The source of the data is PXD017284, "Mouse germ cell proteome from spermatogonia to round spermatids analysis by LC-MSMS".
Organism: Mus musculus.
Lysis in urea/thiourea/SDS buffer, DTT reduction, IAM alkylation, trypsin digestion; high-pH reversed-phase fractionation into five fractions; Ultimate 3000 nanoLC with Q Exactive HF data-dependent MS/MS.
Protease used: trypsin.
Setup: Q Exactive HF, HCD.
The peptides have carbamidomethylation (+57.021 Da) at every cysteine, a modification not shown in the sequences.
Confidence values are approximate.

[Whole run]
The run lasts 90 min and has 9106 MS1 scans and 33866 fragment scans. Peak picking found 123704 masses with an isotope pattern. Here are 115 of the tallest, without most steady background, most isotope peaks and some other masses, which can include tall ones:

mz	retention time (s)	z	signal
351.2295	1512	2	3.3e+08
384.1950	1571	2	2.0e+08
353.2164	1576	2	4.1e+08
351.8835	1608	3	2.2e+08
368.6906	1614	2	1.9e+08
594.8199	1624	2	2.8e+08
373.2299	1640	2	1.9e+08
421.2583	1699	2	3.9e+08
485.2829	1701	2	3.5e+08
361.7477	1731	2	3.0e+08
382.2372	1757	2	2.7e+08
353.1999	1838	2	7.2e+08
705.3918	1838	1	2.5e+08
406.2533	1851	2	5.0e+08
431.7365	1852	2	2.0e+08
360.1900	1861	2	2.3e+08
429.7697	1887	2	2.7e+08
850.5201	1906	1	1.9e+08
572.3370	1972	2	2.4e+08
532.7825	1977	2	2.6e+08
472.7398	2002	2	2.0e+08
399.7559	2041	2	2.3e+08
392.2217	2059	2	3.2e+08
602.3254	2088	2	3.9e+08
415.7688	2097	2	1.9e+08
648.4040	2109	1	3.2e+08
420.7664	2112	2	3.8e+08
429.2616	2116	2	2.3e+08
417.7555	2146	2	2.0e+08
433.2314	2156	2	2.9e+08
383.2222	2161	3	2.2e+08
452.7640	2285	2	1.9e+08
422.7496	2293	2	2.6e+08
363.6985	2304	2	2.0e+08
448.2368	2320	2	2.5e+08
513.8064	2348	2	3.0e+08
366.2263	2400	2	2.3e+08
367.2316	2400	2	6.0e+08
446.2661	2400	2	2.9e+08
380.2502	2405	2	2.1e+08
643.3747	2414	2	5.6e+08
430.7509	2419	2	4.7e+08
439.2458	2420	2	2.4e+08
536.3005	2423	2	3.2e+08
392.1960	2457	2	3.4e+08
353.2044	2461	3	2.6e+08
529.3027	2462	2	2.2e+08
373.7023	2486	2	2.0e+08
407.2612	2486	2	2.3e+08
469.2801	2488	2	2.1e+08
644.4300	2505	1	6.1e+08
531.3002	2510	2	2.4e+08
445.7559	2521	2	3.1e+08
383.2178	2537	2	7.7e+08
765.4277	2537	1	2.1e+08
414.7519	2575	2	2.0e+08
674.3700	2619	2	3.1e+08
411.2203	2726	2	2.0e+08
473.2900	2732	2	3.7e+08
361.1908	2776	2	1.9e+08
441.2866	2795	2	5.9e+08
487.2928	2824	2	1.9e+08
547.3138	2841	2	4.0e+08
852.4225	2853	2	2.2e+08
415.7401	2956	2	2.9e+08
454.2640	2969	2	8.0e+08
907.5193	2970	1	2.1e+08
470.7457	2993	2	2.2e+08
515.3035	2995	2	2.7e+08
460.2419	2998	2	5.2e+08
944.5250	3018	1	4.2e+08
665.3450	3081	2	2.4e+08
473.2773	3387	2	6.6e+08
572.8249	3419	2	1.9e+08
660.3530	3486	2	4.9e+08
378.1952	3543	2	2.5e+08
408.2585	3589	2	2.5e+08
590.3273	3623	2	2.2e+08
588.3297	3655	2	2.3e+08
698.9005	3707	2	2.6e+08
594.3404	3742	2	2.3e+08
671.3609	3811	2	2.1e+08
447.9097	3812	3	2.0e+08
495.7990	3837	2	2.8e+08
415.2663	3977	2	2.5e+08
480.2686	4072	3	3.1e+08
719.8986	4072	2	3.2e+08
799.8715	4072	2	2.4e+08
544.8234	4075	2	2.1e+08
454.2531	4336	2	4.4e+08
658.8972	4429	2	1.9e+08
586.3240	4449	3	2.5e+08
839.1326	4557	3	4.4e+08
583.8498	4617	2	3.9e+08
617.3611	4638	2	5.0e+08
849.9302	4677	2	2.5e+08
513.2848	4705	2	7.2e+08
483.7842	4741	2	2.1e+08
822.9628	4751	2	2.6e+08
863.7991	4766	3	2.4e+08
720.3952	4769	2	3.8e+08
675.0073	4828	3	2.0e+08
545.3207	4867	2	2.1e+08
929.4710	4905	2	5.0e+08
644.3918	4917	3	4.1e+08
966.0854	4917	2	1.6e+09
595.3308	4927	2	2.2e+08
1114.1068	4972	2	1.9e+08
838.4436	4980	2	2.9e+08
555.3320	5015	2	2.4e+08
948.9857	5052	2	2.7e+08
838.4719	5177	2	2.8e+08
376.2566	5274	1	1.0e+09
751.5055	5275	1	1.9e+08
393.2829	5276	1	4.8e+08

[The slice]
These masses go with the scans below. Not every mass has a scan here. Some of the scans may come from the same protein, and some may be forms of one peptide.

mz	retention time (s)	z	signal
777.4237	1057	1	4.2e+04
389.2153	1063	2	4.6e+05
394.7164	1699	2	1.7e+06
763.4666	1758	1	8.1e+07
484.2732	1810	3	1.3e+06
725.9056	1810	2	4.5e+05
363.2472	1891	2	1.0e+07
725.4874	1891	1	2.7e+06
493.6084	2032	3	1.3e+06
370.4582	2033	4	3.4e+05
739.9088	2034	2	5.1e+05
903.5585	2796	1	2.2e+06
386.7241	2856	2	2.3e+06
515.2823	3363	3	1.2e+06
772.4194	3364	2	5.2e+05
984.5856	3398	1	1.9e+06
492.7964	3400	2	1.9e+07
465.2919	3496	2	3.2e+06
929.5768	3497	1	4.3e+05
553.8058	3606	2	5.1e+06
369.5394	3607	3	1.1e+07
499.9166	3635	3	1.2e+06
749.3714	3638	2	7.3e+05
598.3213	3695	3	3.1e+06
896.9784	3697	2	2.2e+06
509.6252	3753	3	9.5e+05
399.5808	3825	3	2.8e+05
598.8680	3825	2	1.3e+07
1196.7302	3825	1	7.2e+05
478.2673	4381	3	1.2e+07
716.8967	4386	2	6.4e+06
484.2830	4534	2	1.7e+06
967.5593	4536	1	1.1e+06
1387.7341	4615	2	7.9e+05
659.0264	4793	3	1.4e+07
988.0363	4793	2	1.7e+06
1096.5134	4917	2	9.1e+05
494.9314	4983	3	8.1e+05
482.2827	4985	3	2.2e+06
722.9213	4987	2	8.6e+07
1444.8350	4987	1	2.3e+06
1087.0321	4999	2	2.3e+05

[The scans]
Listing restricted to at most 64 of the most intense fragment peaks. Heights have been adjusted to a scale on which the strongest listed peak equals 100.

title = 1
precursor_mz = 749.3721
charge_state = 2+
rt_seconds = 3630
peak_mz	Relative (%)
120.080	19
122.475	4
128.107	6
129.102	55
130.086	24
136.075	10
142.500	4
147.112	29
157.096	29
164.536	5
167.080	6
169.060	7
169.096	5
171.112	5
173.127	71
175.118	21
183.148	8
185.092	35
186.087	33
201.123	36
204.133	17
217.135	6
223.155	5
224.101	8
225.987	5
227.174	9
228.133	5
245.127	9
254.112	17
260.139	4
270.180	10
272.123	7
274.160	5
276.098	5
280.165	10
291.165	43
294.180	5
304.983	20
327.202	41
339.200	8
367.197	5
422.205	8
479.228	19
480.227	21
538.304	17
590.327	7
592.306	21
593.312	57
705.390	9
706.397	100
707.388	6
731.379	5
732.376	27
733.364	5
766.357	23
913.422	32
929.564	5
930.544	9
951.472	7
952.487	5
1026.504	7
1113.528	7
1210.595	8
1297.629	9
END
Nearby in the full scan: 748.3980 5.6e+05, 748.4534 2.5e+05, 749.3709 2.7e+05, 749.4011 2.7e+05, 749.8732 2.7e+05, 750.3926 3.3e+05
Proposed sequence: SISPSIFGGMDMKK (very strong, 99%)
Annotation:
* 147.112 = y1
* 766.357 = y7
* 913.422 = y8
* 1026.504 = y9
* 1113.528 = y10
* 1210.595 = y11
* 1297.629 = y12
* 201.123 = b2
* 129.102 = y1-H2O
* 130.086 = y1-NH3
* 367.197 = b4-H2O
* 173.127 = a2
* 254.112 = int(SPS-H2O)
* 272.123 = int(SPS)
* 120.080 = imm. F

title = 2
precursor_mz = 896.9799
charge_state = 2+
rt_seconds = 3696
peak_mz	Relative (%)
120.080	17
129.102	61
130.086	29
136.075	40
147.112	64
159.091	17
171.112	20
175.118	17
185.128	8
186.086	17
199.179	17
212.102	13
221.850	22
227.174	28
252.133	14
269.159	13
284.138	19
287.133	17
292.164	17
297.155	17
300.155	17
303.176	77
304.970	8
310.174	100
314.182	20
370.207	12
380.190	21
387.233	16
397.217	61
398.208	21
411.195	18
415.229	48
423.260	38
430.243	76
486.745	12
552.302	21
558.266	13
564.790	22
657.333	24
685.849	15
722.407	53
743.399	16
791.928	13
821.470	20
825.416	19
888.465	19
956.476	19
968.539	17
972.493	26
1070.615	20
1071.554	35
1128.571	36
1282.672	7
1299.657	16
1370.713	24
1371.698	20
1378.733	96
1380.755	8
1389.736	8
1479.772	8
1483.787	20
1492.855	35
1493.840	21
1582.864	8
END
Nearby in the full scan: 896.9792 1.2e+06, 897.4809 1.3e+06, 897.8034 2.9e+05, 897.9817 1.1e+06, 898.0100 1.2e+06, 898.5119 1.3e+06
Proposed sequence: KGQTPGGAQFVGLELYK (very strong, 99%)
Annotation:
* 147.112 = y1
* 310.174 = y2
* 423.260 = y3
* 552.302 = y4
* 722.407 = y6
* 821.470 = y7
* 968.539 = y8
* 1378.733 = y13
* 1479.772 = y14
* 314.182 = b3
* 415.229 = b4
* 825.416 = b9
* 972.493 = b10
* 486.745 = b10^2
* 1071.554 = b11
* 1128.571 = b12
* 564.790 = b12^2
* 1370.713 = b14
* 685.849 = b14^2
* 1483.787 = b15
* 129.102 = y1-H2O
* 130.086 = y1-NH3
* 292.164 = y2-H2O
* 297.155 = b3-NH3
* 397.217 = b4-H2O
* 398.208 = b4-NH3
* 387.233 = a4
* 888.465 = prec-NH3^2
* 171.112 = int(GL)
* 186.086 = int(GQ)
* 212.102 = int(PGG)
* 287.133 = int(GQT)
* 300.155 = int(GLE)
* 411.195 = int(PGGAQ)
* 558.266 = int(PGGAQF)
* 120.080 = imm. F
* 136.075 = imm. Y

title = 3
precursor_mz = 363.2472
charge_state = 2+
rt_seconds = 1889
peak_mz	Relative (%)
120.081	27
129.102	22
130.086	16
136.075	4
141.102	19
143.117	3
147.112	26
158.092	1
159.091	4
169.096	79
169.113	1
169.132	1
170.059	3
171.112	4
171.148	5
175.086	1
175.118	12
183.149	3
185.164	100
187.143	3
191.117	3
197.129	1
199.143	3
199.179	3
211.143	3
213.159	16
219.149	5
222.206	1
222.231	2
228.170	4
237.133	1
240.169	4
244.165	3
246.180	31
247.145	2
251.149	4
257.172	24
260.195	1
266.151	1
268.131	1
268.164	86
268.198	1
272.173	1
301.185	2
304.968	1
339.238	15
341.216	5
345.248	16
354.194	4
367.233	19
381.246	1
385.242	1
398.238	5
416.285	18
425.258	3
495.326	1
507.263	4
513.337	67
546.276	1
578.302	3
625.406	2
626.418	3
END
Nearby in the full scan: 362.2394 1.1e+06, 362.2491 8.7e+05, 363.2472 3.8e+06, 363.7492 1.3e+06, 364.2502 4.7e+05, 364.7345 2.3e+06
Proposed sequence: VLPAVVK (very strong, 99%)
Annotation:
* 147.112 = y1
* 246.180 = y2
* 345.248 = y3
* 416.285 = y4
* 513.337 = y5
* 257.172 = y5^2
* 626.418 = y6
* 213.159 = b2
* 381.246 = b4
* 129.102 = y1-H2O
* 130.086 = y1-NH3
* 228.170 = y2-H2O
* 185.164 = a2
* 141.102 = int(PA-CO)
* 143.117 = int(AV-CO)
* 169.096 = int(PA)
* 171.112 = int(AV)
* 171.148 = int(VV-CO)
* 183.149 = int(LP-CO)
* 199.143 = int(VV)
* 211.143 = int(LP)
* 268.164 = int(PAV)
* 367.233 = int(PAVV)

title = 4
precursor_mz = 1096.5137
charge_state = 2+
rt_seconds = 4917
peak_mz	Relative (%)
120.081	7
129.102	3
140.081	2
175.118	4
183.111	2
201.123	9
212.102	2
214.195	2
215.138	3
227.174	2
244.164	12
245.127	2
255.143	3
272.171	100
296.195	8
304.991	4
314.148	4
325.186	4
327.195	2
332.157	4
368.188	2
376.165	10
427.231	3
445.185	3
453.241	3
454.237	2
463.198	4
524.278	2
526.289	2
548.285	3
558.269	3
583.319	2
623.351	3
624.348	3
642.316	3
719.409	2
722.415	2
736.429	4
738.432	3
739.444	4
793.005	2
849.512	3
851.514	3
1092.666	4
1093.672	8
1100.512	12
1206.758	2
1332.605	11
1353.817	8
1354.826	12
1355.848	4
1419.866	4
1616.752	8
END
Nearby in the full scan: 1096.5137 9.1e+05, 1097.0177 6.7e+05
Proposed sequence: MPFSIGQVTMPMVMPSADPR (strong, 90%)
Annotation:
* 175.118 = y1
* 272.171 = y2
* 642.316 = y6
* 1100.512 = y10
* 1332.605 = y12
* 1616.752 = y15
* 376.165 = b3
* 463.198 = b4
* 255.143 = y2-NH3
* 445.185 = b4-H2O
* 558.269 = b5-H2O
* 183.111 = int(SI-H2O)
* 201.123 = int(SI)
* 245.127 = int(PF)
* 314.148 = int(PFS-H2O)
* 332.157 = int(PFS)
* 120.081 = imm. F

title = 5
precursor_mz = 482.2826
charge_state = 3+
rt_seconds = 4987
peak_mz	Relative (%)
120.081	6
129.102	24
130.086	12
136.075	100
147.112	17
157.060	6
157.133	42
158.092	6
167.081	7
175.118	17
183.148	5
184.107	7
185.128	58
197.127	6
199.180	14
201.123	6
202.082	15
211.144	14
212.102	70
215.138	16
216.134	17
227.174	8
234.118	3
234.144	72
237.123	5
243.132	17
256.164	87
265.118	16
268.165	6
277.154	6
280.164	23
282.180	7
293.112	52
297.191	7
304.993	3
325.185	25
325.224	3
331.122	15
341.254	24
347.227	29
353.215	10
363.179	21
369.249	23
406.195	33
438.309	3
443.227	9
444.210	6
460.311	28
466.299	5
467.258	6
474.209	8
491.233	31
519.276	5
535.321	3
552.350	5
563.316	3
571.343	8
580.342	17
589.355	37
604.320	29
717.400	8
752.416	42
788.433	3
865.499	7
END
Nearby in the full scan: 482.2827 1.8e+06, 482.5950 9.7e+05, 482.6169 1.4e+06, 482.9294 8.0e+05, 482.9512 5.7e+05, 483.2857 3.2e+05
Proposed sequence: LAALPNIYELISK (very strong, 99%)
Annotation:
* 147.112 = y1
* 234.144 = y2
* 347.227 = y3
* 460.311 = y4
* 589.355 = y5
* 752.416 = y6
* 865.499 = y7
* 185.128 = b2
* 256.164 = b3
* 369.249 = b4
* 466.299 = b5
* 580.342 = b6
* 129.102 = y1-H2O
* 130.086 = y1-NH3
* 216.134 = y2-H2O
* 571.343 = y5-H2O
* 563.316 = b6-NH3
* 157.133 = a2
* 341.254 = a4
* 438.309 = a5
* 552.350 = a6
* 183.148 = int(LP-CO)
* 184.107 = int(PN-CO)
* 199.180 = int(LI-CO)
* 201.123 = int(IS)
* 211.144 = int(LP)
* 212.102 = int(PN)
* 215.138 = int(EL-CO)
* 227.174 = int(LI)
* 243.132 = int(EL)
* 265.118 = int(YE-CO)
* 277.154 = int(IY)
* 282.180 = int(ALP)
* 293.112 = int(YE)
* 325.185 = int(LPN)
* 353.215 = int(AALP)
* 406.195 = int(IYE)
* 519.276 = int(IYEL)
* 136.075 = imm. Y
Likely co-fragmented peptide: SNEILTAIIQGMR (3+, m/z 482.59): y1 175.118, b2 202.082, b3 331.122, y3 363.179, b4 444.210, y4 491.233, y5 604.320, y6 717.400

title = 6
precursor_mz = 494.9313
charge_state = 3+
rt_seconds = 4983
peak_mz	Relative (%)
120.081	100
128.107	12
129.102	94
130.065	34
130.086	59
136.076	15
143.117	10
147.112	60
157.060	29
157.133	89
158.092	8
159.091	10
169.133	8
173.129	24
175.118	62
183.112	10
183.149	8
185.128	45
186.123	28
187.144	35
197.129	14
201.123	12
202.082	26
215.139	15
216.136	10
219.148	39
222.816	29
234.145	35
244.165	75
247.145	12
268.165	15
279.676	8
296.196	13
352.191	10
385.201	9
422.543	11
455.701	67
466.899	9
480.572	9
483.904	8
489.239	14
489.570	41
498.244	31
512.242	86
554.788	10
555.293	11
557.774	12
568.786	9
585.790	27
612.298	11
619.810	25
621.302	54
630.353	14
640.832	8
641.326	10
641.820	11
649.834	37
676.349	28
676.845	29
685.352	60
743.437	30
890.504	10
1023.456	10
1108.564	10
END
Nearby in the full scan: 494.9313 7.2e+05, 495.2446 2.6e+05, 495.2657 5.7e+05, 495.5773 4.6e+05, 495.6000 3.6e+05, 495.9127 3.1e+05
Proposed sequence: LAALPNIYELISK with a calcium ion in place of two protons (+37.947 Da) (unlocalised) (weak, 40%) / LKALDESHNQSLK (very weak, 25%)
The fragments do not clearly separate these candidates.
Annotation under the best match:
* 147.112 = y1
* 234.145 = y2
* 557.774 = y9^2
* 649.834 = y11^2
* 685.352 = y12^2
* 185.128 = b2
* 129.102 = y1-H2O
* 130.086 = y1-NH3
* 216.136 = y2-H2O
* 640.832 = y11-H2O^2
* 641.326 = y11-NH3^2
* 676.349 = y12-H2O^2
* 676.845 = y12-NH3^2
* 157.133 = a2
* 136.076 = imm. Y

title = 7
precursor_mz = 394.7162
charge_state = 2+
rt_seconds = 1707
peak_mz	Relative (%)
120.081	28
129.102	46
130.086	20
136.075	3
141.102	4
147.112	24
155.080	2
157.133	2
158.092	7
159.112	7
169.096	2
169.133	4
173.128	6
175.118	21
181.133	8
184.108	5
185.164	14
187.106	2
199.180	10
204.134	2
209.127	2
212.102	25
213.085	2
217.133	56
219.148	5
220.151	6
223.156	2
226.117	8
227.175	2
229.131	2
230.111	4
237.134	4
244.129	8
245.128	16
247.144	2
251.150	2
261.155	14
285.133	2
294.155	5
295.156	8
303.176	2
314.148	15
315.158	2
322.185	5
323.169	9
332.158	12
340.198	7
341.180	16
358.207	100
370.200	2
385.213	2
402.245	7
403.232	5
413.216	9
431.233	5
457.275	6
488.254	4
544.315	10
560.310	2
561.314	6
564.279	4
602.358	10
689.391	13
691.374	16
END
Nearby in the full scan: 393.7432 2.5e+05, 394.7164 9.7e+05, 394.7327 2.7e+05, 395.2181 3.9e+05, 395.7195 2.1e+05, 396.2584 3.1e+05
Proposed sequence: PFSVPNK (very strong, 99%)
Annotation:
* 147.112 = y1
* 261.155 = y2
* 358.207 = y3
* 457.275 = y4
* 691.374 = y6
* 245.128 = b2
* 332.158 = b3
* 129.102 = y1-H2O
* 130.086 = y1-NH3
* 244.129 = y2-NH3
* 340.198 = y3-H2O
* 341.180 = y3-NH3
* 314.148 = b3-H2O
* 413.216 = b4-H2O
* 217.133 = a2
* 159.112 = int(SV-CO)
* 169.096 = int(SV-H2O)
* 184.108 = int(PN-CO)
* 187.106 = int(SV)
* 212.102 = int(PN)
* 120.081 = imm. F

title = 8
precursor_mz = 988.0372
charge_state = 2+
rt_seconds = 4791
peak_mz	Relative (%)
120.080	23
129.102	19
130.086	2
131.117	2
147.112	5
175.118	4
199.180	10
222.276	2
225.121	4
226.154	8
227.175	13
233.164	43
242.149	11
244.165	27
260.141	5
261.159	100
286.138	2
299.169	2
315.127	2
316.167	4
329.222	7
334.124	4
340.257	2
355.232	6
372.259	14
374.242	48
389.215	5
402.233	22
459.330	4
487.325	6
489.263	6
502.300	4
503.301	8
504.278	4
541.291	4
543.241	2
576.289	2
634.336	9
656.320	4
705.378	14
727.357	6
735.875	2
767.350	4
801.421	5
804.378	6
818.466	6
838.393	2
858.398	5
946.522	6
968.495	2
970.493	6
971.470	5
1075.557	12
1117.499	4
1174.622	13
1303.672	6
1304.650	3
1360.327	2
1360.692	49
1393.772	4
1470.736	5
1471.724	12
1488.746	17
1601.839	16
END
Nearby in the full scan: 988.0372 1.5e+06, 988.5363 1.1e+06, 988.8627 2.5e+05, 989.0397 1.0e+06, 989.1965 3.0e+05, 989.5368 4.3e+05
Proposed sequence: FLILQGEVEQIAMMKPK (very strong, 99%)
Annotation:
* 147.112 = y1
* 244.165 = y2
* 372.259 = y3
* 503.301 = y4
* 634.336 = y5
* 705.378 = y6
* 818.466 = y7
* 946.522 = y8
* 1075.557 = y9
* 1174.622 = y10
* 1303.672 = y11
* 1360.692 = y12
* 1488.746 = y13
* 1601.839 = y14
* 801.421 = y14^2
* 261.159 = b2
* 374.242 = b3
* 487.325 = b4
* 129.102 = y1-H2O
* 130.086 = y1-NH3
* 226.154 = y2-H2O
* 355.232 = y3-NH3
* 1470.736 = y13-H2O
* 1471.724 = y13-NH3
* 735.875 = y13-H2O^2
* 233.164 = a2
* 459.330 = a4
* 199.180 = int(LI-CO)
* 227.175 = int(LI)
* 242.149 = int(LQ)
* 260.141 = int(MK)
* 286.138 = int(GEV)
* 299.169 = int(LQG)
* 315.127 = int(QGE)
* 316.167 = int(IAM)
* 334.124 = int(AMM)
* 340.257 = int(LIL)
* 120.080 = imm. F

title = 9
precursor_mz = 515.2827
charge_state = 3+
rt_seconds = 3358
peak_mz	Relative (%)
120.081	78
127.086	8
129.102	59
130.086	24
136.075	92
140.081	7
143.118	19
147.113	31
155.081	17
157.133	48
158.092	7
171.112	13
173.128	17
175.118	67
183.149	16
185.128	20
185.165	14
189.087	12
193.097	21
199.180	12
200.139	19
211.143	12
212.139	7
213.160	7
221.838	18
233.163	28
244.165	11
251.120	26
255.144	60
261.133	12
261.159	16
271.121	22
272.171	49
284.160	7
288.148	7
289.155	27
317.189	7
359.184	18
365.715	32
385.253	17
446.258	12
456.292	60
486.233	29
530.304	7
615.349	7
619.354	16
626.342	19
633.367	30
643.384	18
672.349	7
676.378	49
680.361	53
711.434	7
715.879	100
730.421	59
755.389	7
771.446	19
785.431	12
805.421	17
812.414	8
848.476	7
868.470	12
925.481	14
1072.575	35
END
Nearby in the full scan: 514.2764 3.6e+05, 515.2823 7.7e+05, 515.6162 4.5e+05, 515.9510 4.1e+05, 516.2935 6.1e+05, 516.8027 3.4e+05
Proposed sequence: IAMRPGLEGYALPR (very strong, 99%)
Annotation:
* 175.118 = y1
* 272.171 = y2
* 385.253 = y3
* 456.292 = y4
* 619.354 = y5
* 676.378 = y6
* 805.421 = y7
* 1072.575 = y10
* 680.361 = y12^2
* 715.879 = y13^2
* 185.128 = b2
* 626.342 = b6
* 868.470 = b8
* 925.481 = b9
* 158.092 = y1-NH3
* 255.144 = y2-NH3
* 157.133 = a2
* 127.086 = int(PG-CO)
* 143.118 = int(GL-CO)
* 155.081 = int(PG)
* 171.112 = int(GL)
* 183.149 = int(LP-CO)
* 211.143 = int(LP)
* 288.148 = int(MR)
* 359.184 = int(AMR)
* 136.075 = imm. Y

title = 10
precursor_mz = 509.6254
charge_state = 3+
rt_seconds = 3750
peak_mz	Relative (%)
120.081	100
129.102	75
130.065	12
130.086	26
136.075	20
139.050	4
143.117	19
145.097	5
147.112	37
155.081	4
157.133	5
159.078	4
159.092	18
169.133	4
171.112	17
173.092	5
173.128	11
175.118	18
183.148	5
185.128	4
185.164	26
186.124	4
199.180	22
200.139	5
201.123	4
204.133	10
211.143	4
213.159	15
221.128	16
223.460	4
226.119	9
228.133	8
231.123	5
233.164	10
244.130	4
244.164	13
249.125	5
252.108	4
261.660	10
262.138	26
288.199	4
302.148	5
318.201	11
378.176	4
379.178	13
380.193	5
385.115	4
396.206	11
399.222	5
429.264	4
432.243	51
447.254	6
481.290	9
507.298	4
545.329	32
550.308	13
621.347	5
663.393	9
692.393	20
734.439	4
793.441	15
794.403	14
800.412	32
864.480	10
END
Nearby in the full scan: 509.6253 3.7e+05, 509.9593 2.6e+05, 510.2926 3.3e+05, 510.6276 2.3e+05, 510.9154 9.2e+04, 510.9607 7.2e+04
Proposed sequence: KHNIGIATFIGLDK (very strong, 99%)
Annotation:
* 147.112 = y1
* 262.138 = y2
* 432.243 = y4
* 545.329 = y5
* 692.393 = y6
* 793.441 = y7
* 864.480 = y8
* 550.308 = b5
* 663.393 = b6
* 129.102 = y1-H2O
* 130.086 = y1-NH3
* 244.130 = y2-H2O
* 399.222 = int(IGLD)
* 120.081 = imm. F

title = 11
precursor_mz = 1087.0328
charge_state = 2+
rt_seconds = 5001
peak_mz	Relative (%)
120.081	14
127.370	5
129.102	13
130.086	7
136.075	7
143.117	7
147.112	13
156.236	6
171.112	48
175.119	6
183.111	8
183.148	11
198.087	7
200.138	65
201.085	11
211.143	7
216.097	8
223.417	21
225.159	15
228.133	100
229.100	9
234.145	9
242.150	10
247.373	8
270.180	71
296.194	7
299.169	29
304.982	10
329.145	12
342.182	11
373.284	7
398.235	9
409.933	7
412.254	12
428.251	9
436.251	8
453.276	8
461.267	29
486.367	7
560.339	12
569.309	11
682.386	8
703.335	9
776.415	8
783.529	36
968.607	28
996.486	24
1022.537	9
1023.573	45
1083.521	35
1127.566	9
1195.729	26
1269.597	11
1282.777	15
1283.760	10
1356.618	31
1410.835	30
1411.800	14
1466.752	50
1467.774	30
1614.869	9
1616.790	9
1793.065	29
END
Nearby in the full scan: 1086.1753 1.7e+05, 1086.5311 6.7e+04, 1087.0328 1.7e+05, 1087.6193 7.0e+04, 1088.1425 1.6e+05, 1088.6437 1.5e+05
Proposed sequence: unassigned

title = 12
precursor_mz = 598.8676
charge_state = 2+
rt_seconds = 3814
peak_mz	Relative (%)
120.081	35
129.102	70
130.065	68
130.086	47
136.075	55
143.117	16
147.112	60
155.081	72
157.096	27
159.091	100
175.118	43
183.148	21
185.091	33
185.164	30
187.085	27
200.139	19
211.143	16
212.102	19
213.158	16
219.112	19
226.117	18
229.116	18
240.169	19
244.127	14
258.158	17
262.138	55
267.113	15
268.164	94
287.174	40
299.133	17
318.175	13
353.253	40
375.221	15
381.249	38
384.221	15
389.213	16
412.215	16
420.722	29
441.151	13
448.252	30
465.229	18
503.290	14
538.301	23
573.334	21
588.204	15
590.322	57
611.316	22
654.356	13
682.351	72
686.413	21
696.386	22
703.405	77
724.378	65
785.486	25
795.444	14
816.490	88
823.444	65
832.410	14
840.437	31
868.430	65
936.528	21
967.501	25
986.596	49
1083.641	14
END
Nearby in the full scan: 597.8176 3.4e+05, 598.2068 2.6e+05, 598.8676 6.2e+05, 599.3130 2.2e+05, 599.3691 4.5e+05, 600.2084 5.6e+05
Proposed sequence: IPGIIISASAVR (very strong, 99%)
Annotation:
* 175.118 = y1
* 503.290 = y5
* 590.322 = y6
* 703.405 = y7
* 816.490 = y8
* 986.596 = y10
* 1083.641 = y11
* 211.143 = b2
* 268.164 = b3
* 381.249 = b4
* 183.148 = a2
* 240.169 = a3
* 353.253 = a4

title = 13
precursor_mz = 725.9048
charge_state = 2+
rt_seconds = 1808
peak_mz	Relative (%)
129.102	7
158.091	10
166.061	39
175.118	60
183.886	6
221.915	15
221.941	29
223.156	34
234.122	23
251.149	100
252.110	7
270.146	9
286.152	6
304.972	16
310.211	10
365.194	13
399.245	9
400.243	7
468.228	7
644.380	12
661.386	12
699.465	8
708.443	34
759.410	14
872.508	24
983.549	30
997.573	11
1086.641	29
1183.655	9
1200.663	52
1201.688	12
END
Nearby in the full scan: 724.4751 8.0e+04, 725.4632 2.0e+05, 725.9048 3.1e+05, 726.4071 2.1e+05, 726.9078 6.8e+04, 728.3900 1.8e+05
Proposed sequence: LHNTIIDINNRK (strong, 90%)
Annotation:
* 644.380 = y5
* 759.410 = y6
* 872.508 = y7
* 1086.641 = y9
* 1200.663 = y10
* 251.149 = b2
* 365.194 = b3
* 129.102 = y1-H2O
* 399.245 = y3-H2O
* 1183.655 = y10-NH3
* 223.156 = a2
* 252.110 = int(HN)

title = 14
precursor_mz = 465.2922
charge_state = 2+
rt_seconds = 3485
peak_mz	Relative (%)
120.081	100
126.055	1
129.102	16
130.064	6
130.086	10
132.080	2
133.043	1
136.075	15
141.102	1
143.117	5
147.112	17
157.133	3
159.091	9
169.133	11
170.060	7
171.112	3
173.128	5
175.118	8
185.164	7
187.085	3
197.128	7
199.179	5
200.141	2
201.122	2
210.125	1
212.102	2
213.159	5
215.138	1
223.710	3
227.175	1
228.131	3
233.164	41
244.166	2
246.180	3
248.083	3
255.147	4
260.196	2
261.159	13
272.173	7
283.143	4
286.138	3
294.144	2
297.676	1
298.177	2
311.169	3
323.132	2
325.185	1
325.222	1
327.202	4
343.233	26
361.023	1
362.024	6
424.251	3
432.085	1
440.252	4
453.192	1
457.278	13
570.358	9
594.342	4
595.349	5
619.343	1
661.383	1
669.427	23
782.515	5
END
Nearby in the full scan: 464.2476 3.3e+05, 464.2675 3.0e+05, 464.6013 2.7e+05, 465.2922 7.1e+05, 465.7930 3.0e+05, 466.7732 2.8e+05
Proposed sequence: FLVLNPVK (very strong, 99%)
Annotation:
* 147.112 = y1
* 246.180 = y2
* 343.233 = y3
* 457.278 = y4
* 570.358 = y5
* 669.427 = y6
* 782.515 = y7
* 261.159 = b2
* 129.102 = y1-H2O
* 130.086 = y1-NH3
* 325.222 = y3-H2O
* 440.252 = y4-NH3
* 233.164 = a2
* 169.133 = int(PV-CO)
* 185.164 = int(LV-CO)
* 197.128 = int(PV)
* 212.102 = int(NP)
* 213.159 = int(LV)
* 228.131 = int(LN)
* 311.169 = int(NPV)
* 325.185 = int(LNP)
* 327.202 = int(VLN)
* 424.251 = int(VLNP)
* 120.081 = imm. F

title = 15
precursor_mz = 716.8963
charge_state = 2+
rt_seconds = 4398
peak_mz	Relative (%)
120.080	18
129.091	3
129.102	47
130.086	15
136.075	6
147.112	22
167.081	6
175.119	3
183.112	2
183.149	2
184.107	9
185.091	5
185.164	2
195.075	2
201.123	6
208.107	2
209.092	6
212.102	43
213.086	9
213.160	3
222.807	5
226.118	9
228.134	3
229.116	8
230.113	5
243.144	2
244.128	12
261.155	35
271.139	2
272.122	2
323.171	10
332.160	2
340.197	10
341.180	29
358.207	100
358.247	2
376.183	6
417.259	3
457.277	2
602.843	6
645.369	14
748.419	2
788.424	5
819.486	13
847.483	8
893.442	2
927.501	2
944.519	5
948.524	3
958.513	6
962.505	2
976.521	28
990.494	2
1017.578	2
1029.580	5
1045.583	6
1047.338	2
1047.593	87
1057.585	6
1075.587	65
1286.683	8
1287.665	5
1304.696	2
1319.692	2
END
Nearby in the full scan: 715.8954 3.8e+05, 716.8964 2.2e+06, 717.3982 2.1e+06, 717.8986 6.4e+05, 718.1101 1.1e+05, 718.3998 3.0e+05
Against scan 7, the neutral mass is about 644.36 Da heavier. Recurring here: that scan's y1, y2, y3 and y4. Moved by the same mass: that scan's b3 to 976.521 (b8 here).
Proposed sequence: LDFLRPFSVPNK (very strong, 99%)
Annotation:
* 147.112 = y1
* 261.155 = y2
* 358.207 = y3
* 457.277 = y4
* 788.424 = y7
* 944.519 = y8
* 602.843 = y10^2
* 229.116 = b2
* 376.183 = b3
* 645.369 = b5
* 976.521 = b8
* 1075.587 = b9
* 1286.683 = b11
* 129.102 = y1-H2O
* 130.086 = y1-NH3
* 243.144 = y2-H2O
* 244.128 = y2-NH3
* 340.197 = y3-H2O
* 341.180 = y3-NH3
* 927.501 = y8-NH3
* 958.513 = b8-H2O
* 1057.585 = b9-H2O
* 201.123 = a2
* 948.524 = a8
* 1047.593 = a9
* 184.107 = int(PN-CO)
* 212.102 = int(PN)
* 332.160 = int(PFS)
* 417.259 = int(FLR)
* 120.080 = imm. F

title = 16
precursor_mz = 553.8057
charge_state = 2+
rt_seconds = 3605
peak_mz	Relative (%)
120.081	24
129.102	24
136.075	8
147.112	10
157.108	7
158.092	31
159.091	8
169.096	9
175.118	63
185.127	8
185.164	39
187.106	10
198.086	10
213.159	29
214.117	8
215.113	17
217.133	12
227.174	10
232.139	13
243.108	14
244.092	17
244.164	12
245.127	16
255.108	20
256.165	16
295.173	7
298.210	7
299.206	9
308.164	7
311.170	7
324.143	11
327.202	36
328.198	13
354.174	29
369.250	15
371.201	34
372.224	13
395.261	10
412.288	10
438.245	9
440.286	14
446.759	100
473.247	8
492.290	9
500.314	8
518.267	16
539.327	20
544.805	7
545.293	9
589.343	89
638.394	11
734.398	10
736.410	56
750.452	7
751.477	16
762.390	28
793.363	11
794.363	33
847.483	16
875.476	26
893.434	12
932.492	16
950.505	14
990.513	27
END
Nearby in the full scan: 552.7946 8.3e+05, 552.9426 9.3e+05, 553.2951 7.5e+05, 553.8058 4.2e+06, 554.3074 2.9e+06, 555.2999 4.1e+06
Proposed sequence: VDRFPFLGR (very strong, 99%)
Annotation:
* 175.118 = y1
* 232.139 = y2
* 492.290 = y4
* 589.343 = y5
* 295.173 = y5^2
* 736.410 = y6
* 446.759 = y7^2
* 371.201 = b3
* 518.267 = b4
* 308.164 = b5^2
* 762.390 = b6
* 875.476 = b7
* 932.492 = b8
* 157.108 = y1-H2O
* 158.092 = y1-NH3
* 215.113 = y2-NH3
* 328.198 = y3-NH3
* 990.513 = y8-NH3
* 354.174 = b3-NH3
* 187.106 = a2
* 734.398 = a6
* 847.483 = a7
* 544.805 = prec-H2O^2
* 545.293 = prec-NH3^2
* 217.133 = int(FP-CO)
* 245.127 = int(FP)
* 120.081 = imm. F

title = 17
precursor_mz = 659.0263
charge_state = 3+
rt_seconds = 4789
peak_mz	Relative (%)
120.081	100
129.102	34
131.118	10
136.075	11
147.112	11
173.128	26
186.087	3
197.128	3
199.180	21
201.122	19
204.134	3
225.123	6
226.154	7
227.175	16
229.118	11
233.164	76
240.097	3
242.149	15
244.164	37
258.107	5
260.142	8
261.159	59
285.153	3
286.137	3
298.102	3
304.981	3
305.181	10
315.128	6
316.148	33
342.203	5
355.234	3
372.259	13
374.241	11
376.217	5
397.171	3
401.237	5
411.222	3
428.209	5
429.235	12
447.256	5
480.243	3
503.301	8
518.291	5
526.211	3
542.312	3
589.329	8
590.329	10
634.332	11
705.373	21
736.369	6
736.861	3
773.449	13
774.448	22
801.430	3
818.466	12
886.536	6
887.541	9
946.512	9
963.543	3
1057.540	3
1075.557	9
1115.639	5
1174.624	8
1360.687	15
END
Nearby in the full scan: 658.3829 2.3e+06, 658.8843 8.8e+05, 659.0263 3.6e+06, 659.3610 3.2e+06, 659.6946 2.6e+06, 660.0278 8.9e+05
Same neutral mass as scan 8, at another charge and at about the same time. Recurring here: scan 8's y4, y5, y6, y7, y8, y9, y10 and y12.
Proposed sequence: FLILQGEVEQIAMMKPK (very strong, 99%)
Annotation:
* 147.112 = y1
* 244.164 = y2
* 372.259 = y3
* 503.301 = y4
* 634.332 = y5
* 705.373 = y6
* 818.466 = y7
* 946.512 = y8
* 1075.557 = y9
* 1174.624 = y10
* 1360.687 = y12
* 261.159 = b2
* 374.241 = b3
* 129.102 = y1-H2O
* 226.154 = y2-H2O
* 355.234 = y3-NH3
* 1057.540 = y9-H2O
* 736.369 = y13-NH3^2
* 233.164 = a2
* 186.087 = int(QG)
* 199.180 = int(LI-CO)
* 201.122 = int(EV-CO)
* 227.175 = int(LI)
* 229.118 = int(EV)
* 240.097 = int(EQ-H2O)
* 242.149 = int(LQ)
* 258.107 = int(EQ)
* 260.142 = int(MK)
* 286.137 = int(GEV)
* 315.128 = int(QGE)
* 428.209 = int(LQGE)
* 120.081 = imm. F

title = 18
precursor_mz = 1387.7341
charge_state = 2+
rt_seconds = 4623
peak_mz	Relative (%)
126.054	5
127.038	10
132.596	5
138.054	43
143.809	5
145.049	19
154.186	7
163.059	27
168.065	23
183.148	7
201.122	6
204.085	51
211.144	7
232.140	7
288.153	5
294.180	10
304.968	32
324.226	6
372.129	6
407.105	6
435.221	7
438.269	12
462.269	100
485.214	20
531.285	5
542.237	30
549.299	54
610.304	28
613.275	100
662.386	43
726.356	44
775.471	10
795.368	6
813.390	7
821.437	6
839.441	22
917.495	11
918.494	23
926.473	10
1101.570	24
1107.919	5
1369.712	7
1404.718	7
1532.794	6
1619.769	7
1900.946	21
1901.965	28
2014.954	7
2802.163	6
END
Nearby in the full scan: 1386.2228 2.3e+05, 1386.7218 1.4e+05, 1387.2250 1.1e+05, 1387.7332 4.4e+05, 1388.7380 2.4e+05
Proposed sequence: SLSFPILNPALSQ[+0.9840]SSQPSPPLPGSHGR at M+2 (weak, 55%) / SLSFPILNPALSQSSQ[+0.9840]PSPPLPGSHGR at M+2 (very weak, 25%)
Annotation under the best match:
* 232.140 = y2
* 610.304 = y6
* 917.495 = y9
* 1101.570 = y11
* 1619.769 = y16
* 1900.946 = y19
* 2014.954 = y20
* 201.122 = b2
* 288.153 = b3
* 435.221 = b4
* 1369.712 = b13
* 918.494 = y9 iso1
* 1901.965 = y19 iso1

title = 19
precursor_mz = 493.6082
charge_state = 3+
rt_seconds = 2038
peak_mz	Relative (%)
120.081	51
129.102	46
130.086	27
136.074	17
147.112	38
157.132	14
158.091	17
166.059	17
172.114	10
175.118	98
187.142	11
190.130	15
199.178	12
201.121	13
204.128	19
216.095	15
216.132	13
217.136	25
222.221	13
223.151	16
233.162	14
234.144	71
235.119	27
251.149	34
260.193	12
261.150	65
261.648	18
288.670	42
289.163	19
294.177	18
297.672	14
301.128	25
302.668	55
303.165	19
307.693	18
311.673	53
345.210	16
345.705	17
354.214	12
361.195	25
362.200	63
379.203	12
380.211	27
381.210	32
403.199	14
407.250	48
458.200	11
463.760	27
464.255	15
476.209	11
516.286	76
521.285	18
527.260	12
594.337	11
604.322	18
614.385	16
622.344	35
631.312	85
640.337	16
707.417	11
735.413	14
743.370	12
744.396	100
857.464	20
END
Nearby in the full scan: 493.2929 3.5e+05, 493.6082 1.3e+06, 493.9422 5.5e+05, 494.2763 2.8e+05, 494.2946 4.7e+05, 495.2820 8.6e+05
Proposed sequence: RLHNTIIDINNR (very strong, 99%)
Annotation:
* 175.118 = y1
* 289.163 = y2
* 403.199 = y3
* 516.286 = y4
* 631.312 = y5
* 744.396 = y6
* 407.250 = b3
* 204.128 = b3^2
* 261.150 = b4^2
* 622.344 = b5
* 311.673 = b5^2
* 158.091 = y1-NH3
* 604.322 = b5-H2O
* 302.668 = b5-H2O^2
* 216.095 = int(NT)
* 251.149 = int(LH)

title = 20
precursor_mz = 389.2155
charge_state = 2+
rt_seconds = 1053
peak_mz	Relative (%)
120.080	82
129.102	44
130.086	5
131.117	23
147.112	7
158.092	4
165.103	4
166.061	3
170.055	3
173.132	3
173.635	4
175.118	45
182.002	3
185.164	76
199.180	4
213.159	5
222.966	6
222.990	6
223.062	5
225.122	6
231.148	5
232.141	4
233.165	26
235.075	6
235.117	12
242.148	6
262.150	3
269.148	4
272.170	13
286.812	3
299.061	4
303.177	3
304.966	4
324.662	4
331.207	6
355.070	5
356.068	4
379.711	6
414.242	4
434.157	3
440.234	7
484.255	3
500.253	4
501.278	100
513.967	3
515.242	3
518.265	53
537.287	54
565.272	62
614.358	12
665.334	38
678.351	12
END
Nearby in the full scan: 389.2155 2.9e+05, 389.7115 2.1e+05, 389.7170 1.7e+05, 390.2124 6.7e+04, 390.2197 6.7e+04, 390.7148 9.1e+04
Proposed sequence: VISM[+15.9949]VGR (very strong, 98%)
Annotation:
* 175.118 = y1
* 232.141 = y2
* 331.207 = y3
* 565.272 = y5
* 678.351 = y6
* 213.159 = b2
* 158.092 = y1-NH3
* 414.242 = y4-CH4SO
* 501.278 = y5-CH4SO
* 614.358 = y6-CH4SO
* 185.164 = a2

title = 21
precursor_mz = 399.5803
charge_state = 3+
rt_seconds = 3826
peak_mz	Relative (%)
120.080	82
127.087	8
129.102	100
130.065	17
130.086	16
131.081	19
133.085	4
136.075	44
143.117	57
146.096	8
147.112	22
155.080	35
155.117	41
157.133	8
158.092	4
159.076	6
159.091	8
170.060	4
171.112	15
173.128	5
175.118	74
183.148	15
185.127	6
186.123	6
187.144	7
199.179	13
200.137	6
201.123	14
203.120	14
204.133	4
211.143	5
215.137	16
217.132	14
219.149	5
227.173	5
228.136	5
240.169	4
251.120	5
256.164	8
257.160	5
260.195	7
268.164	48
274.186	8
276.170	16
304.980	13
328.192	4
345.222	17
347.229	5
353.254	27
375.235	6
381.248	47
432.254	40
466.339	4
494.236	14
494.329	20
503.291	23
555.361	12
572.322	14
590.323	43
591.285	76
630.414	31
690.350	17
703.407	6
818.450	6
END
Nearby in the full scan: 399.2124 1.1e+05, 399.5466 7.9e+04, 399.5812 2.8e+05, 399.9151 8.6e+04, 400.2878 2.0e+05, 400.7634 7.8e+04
The same neutral mass as scan 12, in a different charge state and at about the same time. Recurring here: scan 12's b2, b3, b4, y1, y5, y6 and y7.
Proposed sequence: IPGIIISASAVR (very strong, 99%)
Annotation:
* 175.118 = y1
* 274.186 = y2
* 345.222 = y3
* 432.254 = y4
* 503.291 = y5
* 590.323 = y6
* 703.407 = y7
* 211.143 = b2
* 268.164 = b3
* 381.248 = b4
* 494.329 = b5
* 158.092 = y1-NH3
* 257.160 = y2-NH3
* 328.192 = y3-NH3
* 183.148 = a2
* 240.169 = a3
* 353.254 = a4
* 466.339 = a5

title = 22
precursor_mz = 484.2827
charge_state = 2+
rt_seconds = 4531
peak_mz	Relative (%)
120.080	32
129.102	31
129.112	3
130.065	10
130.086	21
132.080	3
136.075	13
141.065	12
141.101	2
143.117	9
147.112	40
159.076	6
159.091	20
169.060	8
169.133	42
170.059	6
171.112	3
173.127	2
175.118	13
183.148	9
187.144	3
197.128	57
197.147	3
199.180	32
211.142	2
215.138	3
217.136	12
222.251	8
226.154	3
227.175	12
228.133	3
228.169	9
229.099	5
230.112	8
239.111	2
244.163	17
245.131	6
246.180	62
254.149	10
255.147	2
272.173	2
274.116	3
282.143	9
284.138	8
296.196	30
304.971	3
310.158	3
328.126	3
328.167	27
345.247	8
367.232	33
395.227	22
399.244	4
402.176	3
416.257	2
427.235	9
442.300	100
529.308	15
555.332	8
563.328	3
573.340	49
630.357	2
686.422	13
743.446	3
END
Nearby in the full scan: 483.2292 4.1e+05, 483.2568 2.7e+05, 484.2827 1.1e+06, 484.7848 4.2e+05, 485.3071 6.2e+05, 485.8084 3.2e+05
Proposed sequence: [-17.0265]-QGLLMPVVK (very strong, 99%)
Annotation:
* 147.112 = y1
* 246.180 = y2
* 345.247 = y3
* 442.300 = y4
* 573.340 = y5
* 686.422 = y6
* 169.060 = b2
* 282.143 = b3
* 395.227 = b4
* 129.102 = y1-H2O
* 130.086 = y1-NH3
* 228.169 = y2-H2O
* 141.065 = a2
* 254.149 = a3
* 367.232 = a4
* 296.196 = int(PVV)
* 328.167 = int(MPV)
* 427.235 = int(MPVV)

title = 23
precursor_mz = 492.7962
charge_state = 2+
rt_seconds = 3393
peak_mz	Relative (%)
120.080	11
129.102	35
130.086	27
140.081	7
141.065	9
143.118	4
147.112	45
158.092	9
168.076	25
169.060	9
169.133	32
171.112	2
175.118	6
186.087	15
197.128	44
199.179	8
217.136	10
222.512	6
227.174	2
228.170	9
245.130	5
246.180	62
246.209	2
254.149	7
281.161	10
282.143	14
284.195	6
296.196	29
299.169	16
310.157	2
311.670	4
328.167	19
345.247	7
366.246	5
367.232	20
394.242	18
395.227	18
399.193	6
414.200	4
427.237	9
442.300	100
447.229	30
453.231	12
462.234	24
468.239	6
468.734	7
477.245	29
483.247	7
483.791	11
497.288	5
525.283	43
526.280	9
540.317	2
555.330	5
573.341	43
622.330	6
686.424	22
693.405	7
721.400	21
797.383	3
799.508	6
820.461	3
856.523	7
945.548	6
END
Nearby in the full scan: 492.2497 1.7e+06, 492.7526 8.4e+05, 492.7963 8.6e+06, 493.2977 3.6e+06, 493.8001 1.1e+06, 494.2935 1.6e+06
Compared with scan 22, the neutral mass is about 17.03 Da heavier. The peaks in common include scan 22's y1, y2, y3, y4, y5 and y6. Moved by the same mass: that scan's b2 to 186.087, b3 to 299.169.
Proposed sequence: QGLLMPVVK (very strong, 99%)
Annotation:
* 147.112 = y1
* 246.180 = y2
* 345.247 = y3
* 442.300 = y4
* 573.341 = y5
* 686.424 = y6
* 799.508 = y7
* 856.523 = y8
* 186.087 = b2
* 299.169 = b3
* 129.102 = y1-H2O
* 130.086 = y1-NH3
* 228.170 = y2-H2O
* 168.076 = b2-H2O
* 169.060 = b2-NH3
* 281.161 = b3-H2O
* 282.143 = b3-NH3
* 394.242 = b4-H2O
* 395.227 = b4-NH3
* 525.283 = b5-H2O
* 622.330 = b6-H2O
* 721.400 = b7-H2O
* 158.092 = a2
* 483.791 = prec-H2O^2
* 143.118 = int(GL-CO)
* 169.133 = int(PV-CO)
* 171.112 = int(GL)
* 197.128 = int(PV)
* 199.179 = int(LL-CO)
* 217.136 = int(LM-CO)
* 227.174 = int(LL)
* 245.130 = int(LM)
* 284.195 = int(GLL)
* 296.196 = int(PVV)
* 328.167 = int(MPV)
* 427.237 = int(MPVV)

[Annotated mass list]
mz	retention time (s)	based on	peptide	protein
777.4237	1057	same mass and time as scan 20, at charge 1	VISM[+15.9949]VGR	Pold1
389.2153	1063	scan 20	VISM[+15.9949]VGR	Pold1
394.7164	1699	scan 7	PFSVPNK	Psmb7
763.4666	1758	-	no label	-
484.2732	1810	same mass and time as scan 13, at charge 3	LHNTIIDINNRK	Smc4
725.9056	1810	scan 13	LHNTIIDINNRK	Smc4
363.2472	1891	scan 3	VLPAVVK	Haus3
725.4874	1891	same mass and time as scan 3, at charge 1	VLPAVVK	Haus3
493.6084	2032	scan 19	RLHNTIIDINNR	Smc4
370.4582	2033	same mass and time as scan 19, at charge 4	RLHNTIIDINNR	Smc4
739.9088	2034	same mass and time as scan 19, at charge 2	RLHNTIIDINNR	Smc4
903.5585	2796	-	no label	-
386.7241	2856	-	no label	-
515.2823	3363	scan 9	IAMRPGLEGYALPR	Mcm5
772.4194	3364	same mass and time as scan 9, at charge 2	IAMRPGLEGYALPR	Mcm5
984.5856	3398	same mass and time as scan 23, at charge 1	QGLLMPVVK	Pold1
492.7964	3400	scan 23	QGLLMPVVK	Pold1
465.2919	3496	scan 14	FLVLNPVK	Mark3
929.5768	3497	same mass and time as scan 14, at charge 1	FLVLNPVK	Mark3
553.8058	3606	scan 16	VDRFPFLGR	Pold1
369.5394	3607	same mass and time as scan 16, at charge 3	VDRFPFLGR	Pold1
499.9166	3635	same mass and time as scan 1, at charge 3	SISPSIFGGMDMKK	Mcm5
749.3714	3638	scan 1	SISPSIFGGMDMKK	Mcm5
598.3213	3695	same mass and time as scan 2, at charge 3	KGQTPGGAQFVGLELYK	Cul1
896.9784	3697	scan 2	KGQTPGGAQFVGLELYK	Cul1
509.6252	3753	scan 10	KHNIGIATFIGLDK	Smc4
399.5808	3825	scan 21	IPGIIISASAVR	Mcm5
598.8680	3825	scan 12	IPGIIISASAVR	Mcm5
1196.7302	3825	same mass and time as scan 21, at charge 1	IPGIIISASAVR	Mcm5
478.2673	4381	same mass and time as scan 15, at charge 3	LDFLRPFSVPNK	Psmb7
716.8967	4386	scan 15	LDFLRPFSVPNK	Psmb7
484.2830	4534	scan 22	[-17.0265]-QGLLMPVVK	Pold1
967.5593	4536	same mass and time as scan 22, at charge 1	[-17.0265]-QGLLMPVVK	Pold1
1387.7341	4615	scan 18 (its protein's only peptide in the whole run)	SLSFPILNPALSQ[+0.9840]SSQPSPPLPGSHGR at M+2 (uncertain)	Rnf214, if the peptide is right (rests on one peptide)
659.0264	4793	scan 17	FLILQGEVEQIAMMKPK	Smc4
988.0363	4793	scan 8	FLILQGEVEQIAMMKPK	Smc4
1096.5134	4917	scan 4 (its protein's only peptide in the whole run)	MPFSIGQVTMPMVMPSADPR	Rnf214 (rests on one peptide)
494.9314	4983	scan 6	LAALPNIYELISK + a calcium ion in place of two protons (+37.947 Da) (site open) (only a guess)	Mcm5, if the peptide is right
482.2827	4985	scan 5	LAALPNIYELISK	Mcm5
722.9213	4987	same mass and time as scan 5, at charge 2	LAALPNIYELISK	Mcm5
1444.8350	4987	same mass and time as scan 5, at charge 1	LAALPNIYELISK	Mcm5
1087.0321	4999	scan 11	no label	-

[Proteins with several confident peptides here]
- Scans 1, 5, 9, 12 and 21: 4 peptides of DNA replication licensing factor MCM5 (Mcm5, P49718). These scans cover residues 151-162, 182-195 and 325-351 of its 734 residues. Scan 6 may belong here too.
- Scans 7 and 15: 2 peptides of Proteasome subunit beta type-7 (Psmb7, P70195). These scans cover residues 226-237 of its 277 residues.
- Scans 8, 10, 13, 17 and 19: 4 peptides of Structural maintenance of chromosomes protein 4 (Smc4, Q8CG47). These scans cover residues 223-239, 658-671 and 884-896 of its 1286 residues.
- Scans 16, 20, 22 and 23: 3 peptides of DNA polymerase delta catalytic subunit (Pold1, P52431). These scans cover residues 413-421, 446-452 and 564-572 of its 1105 residues.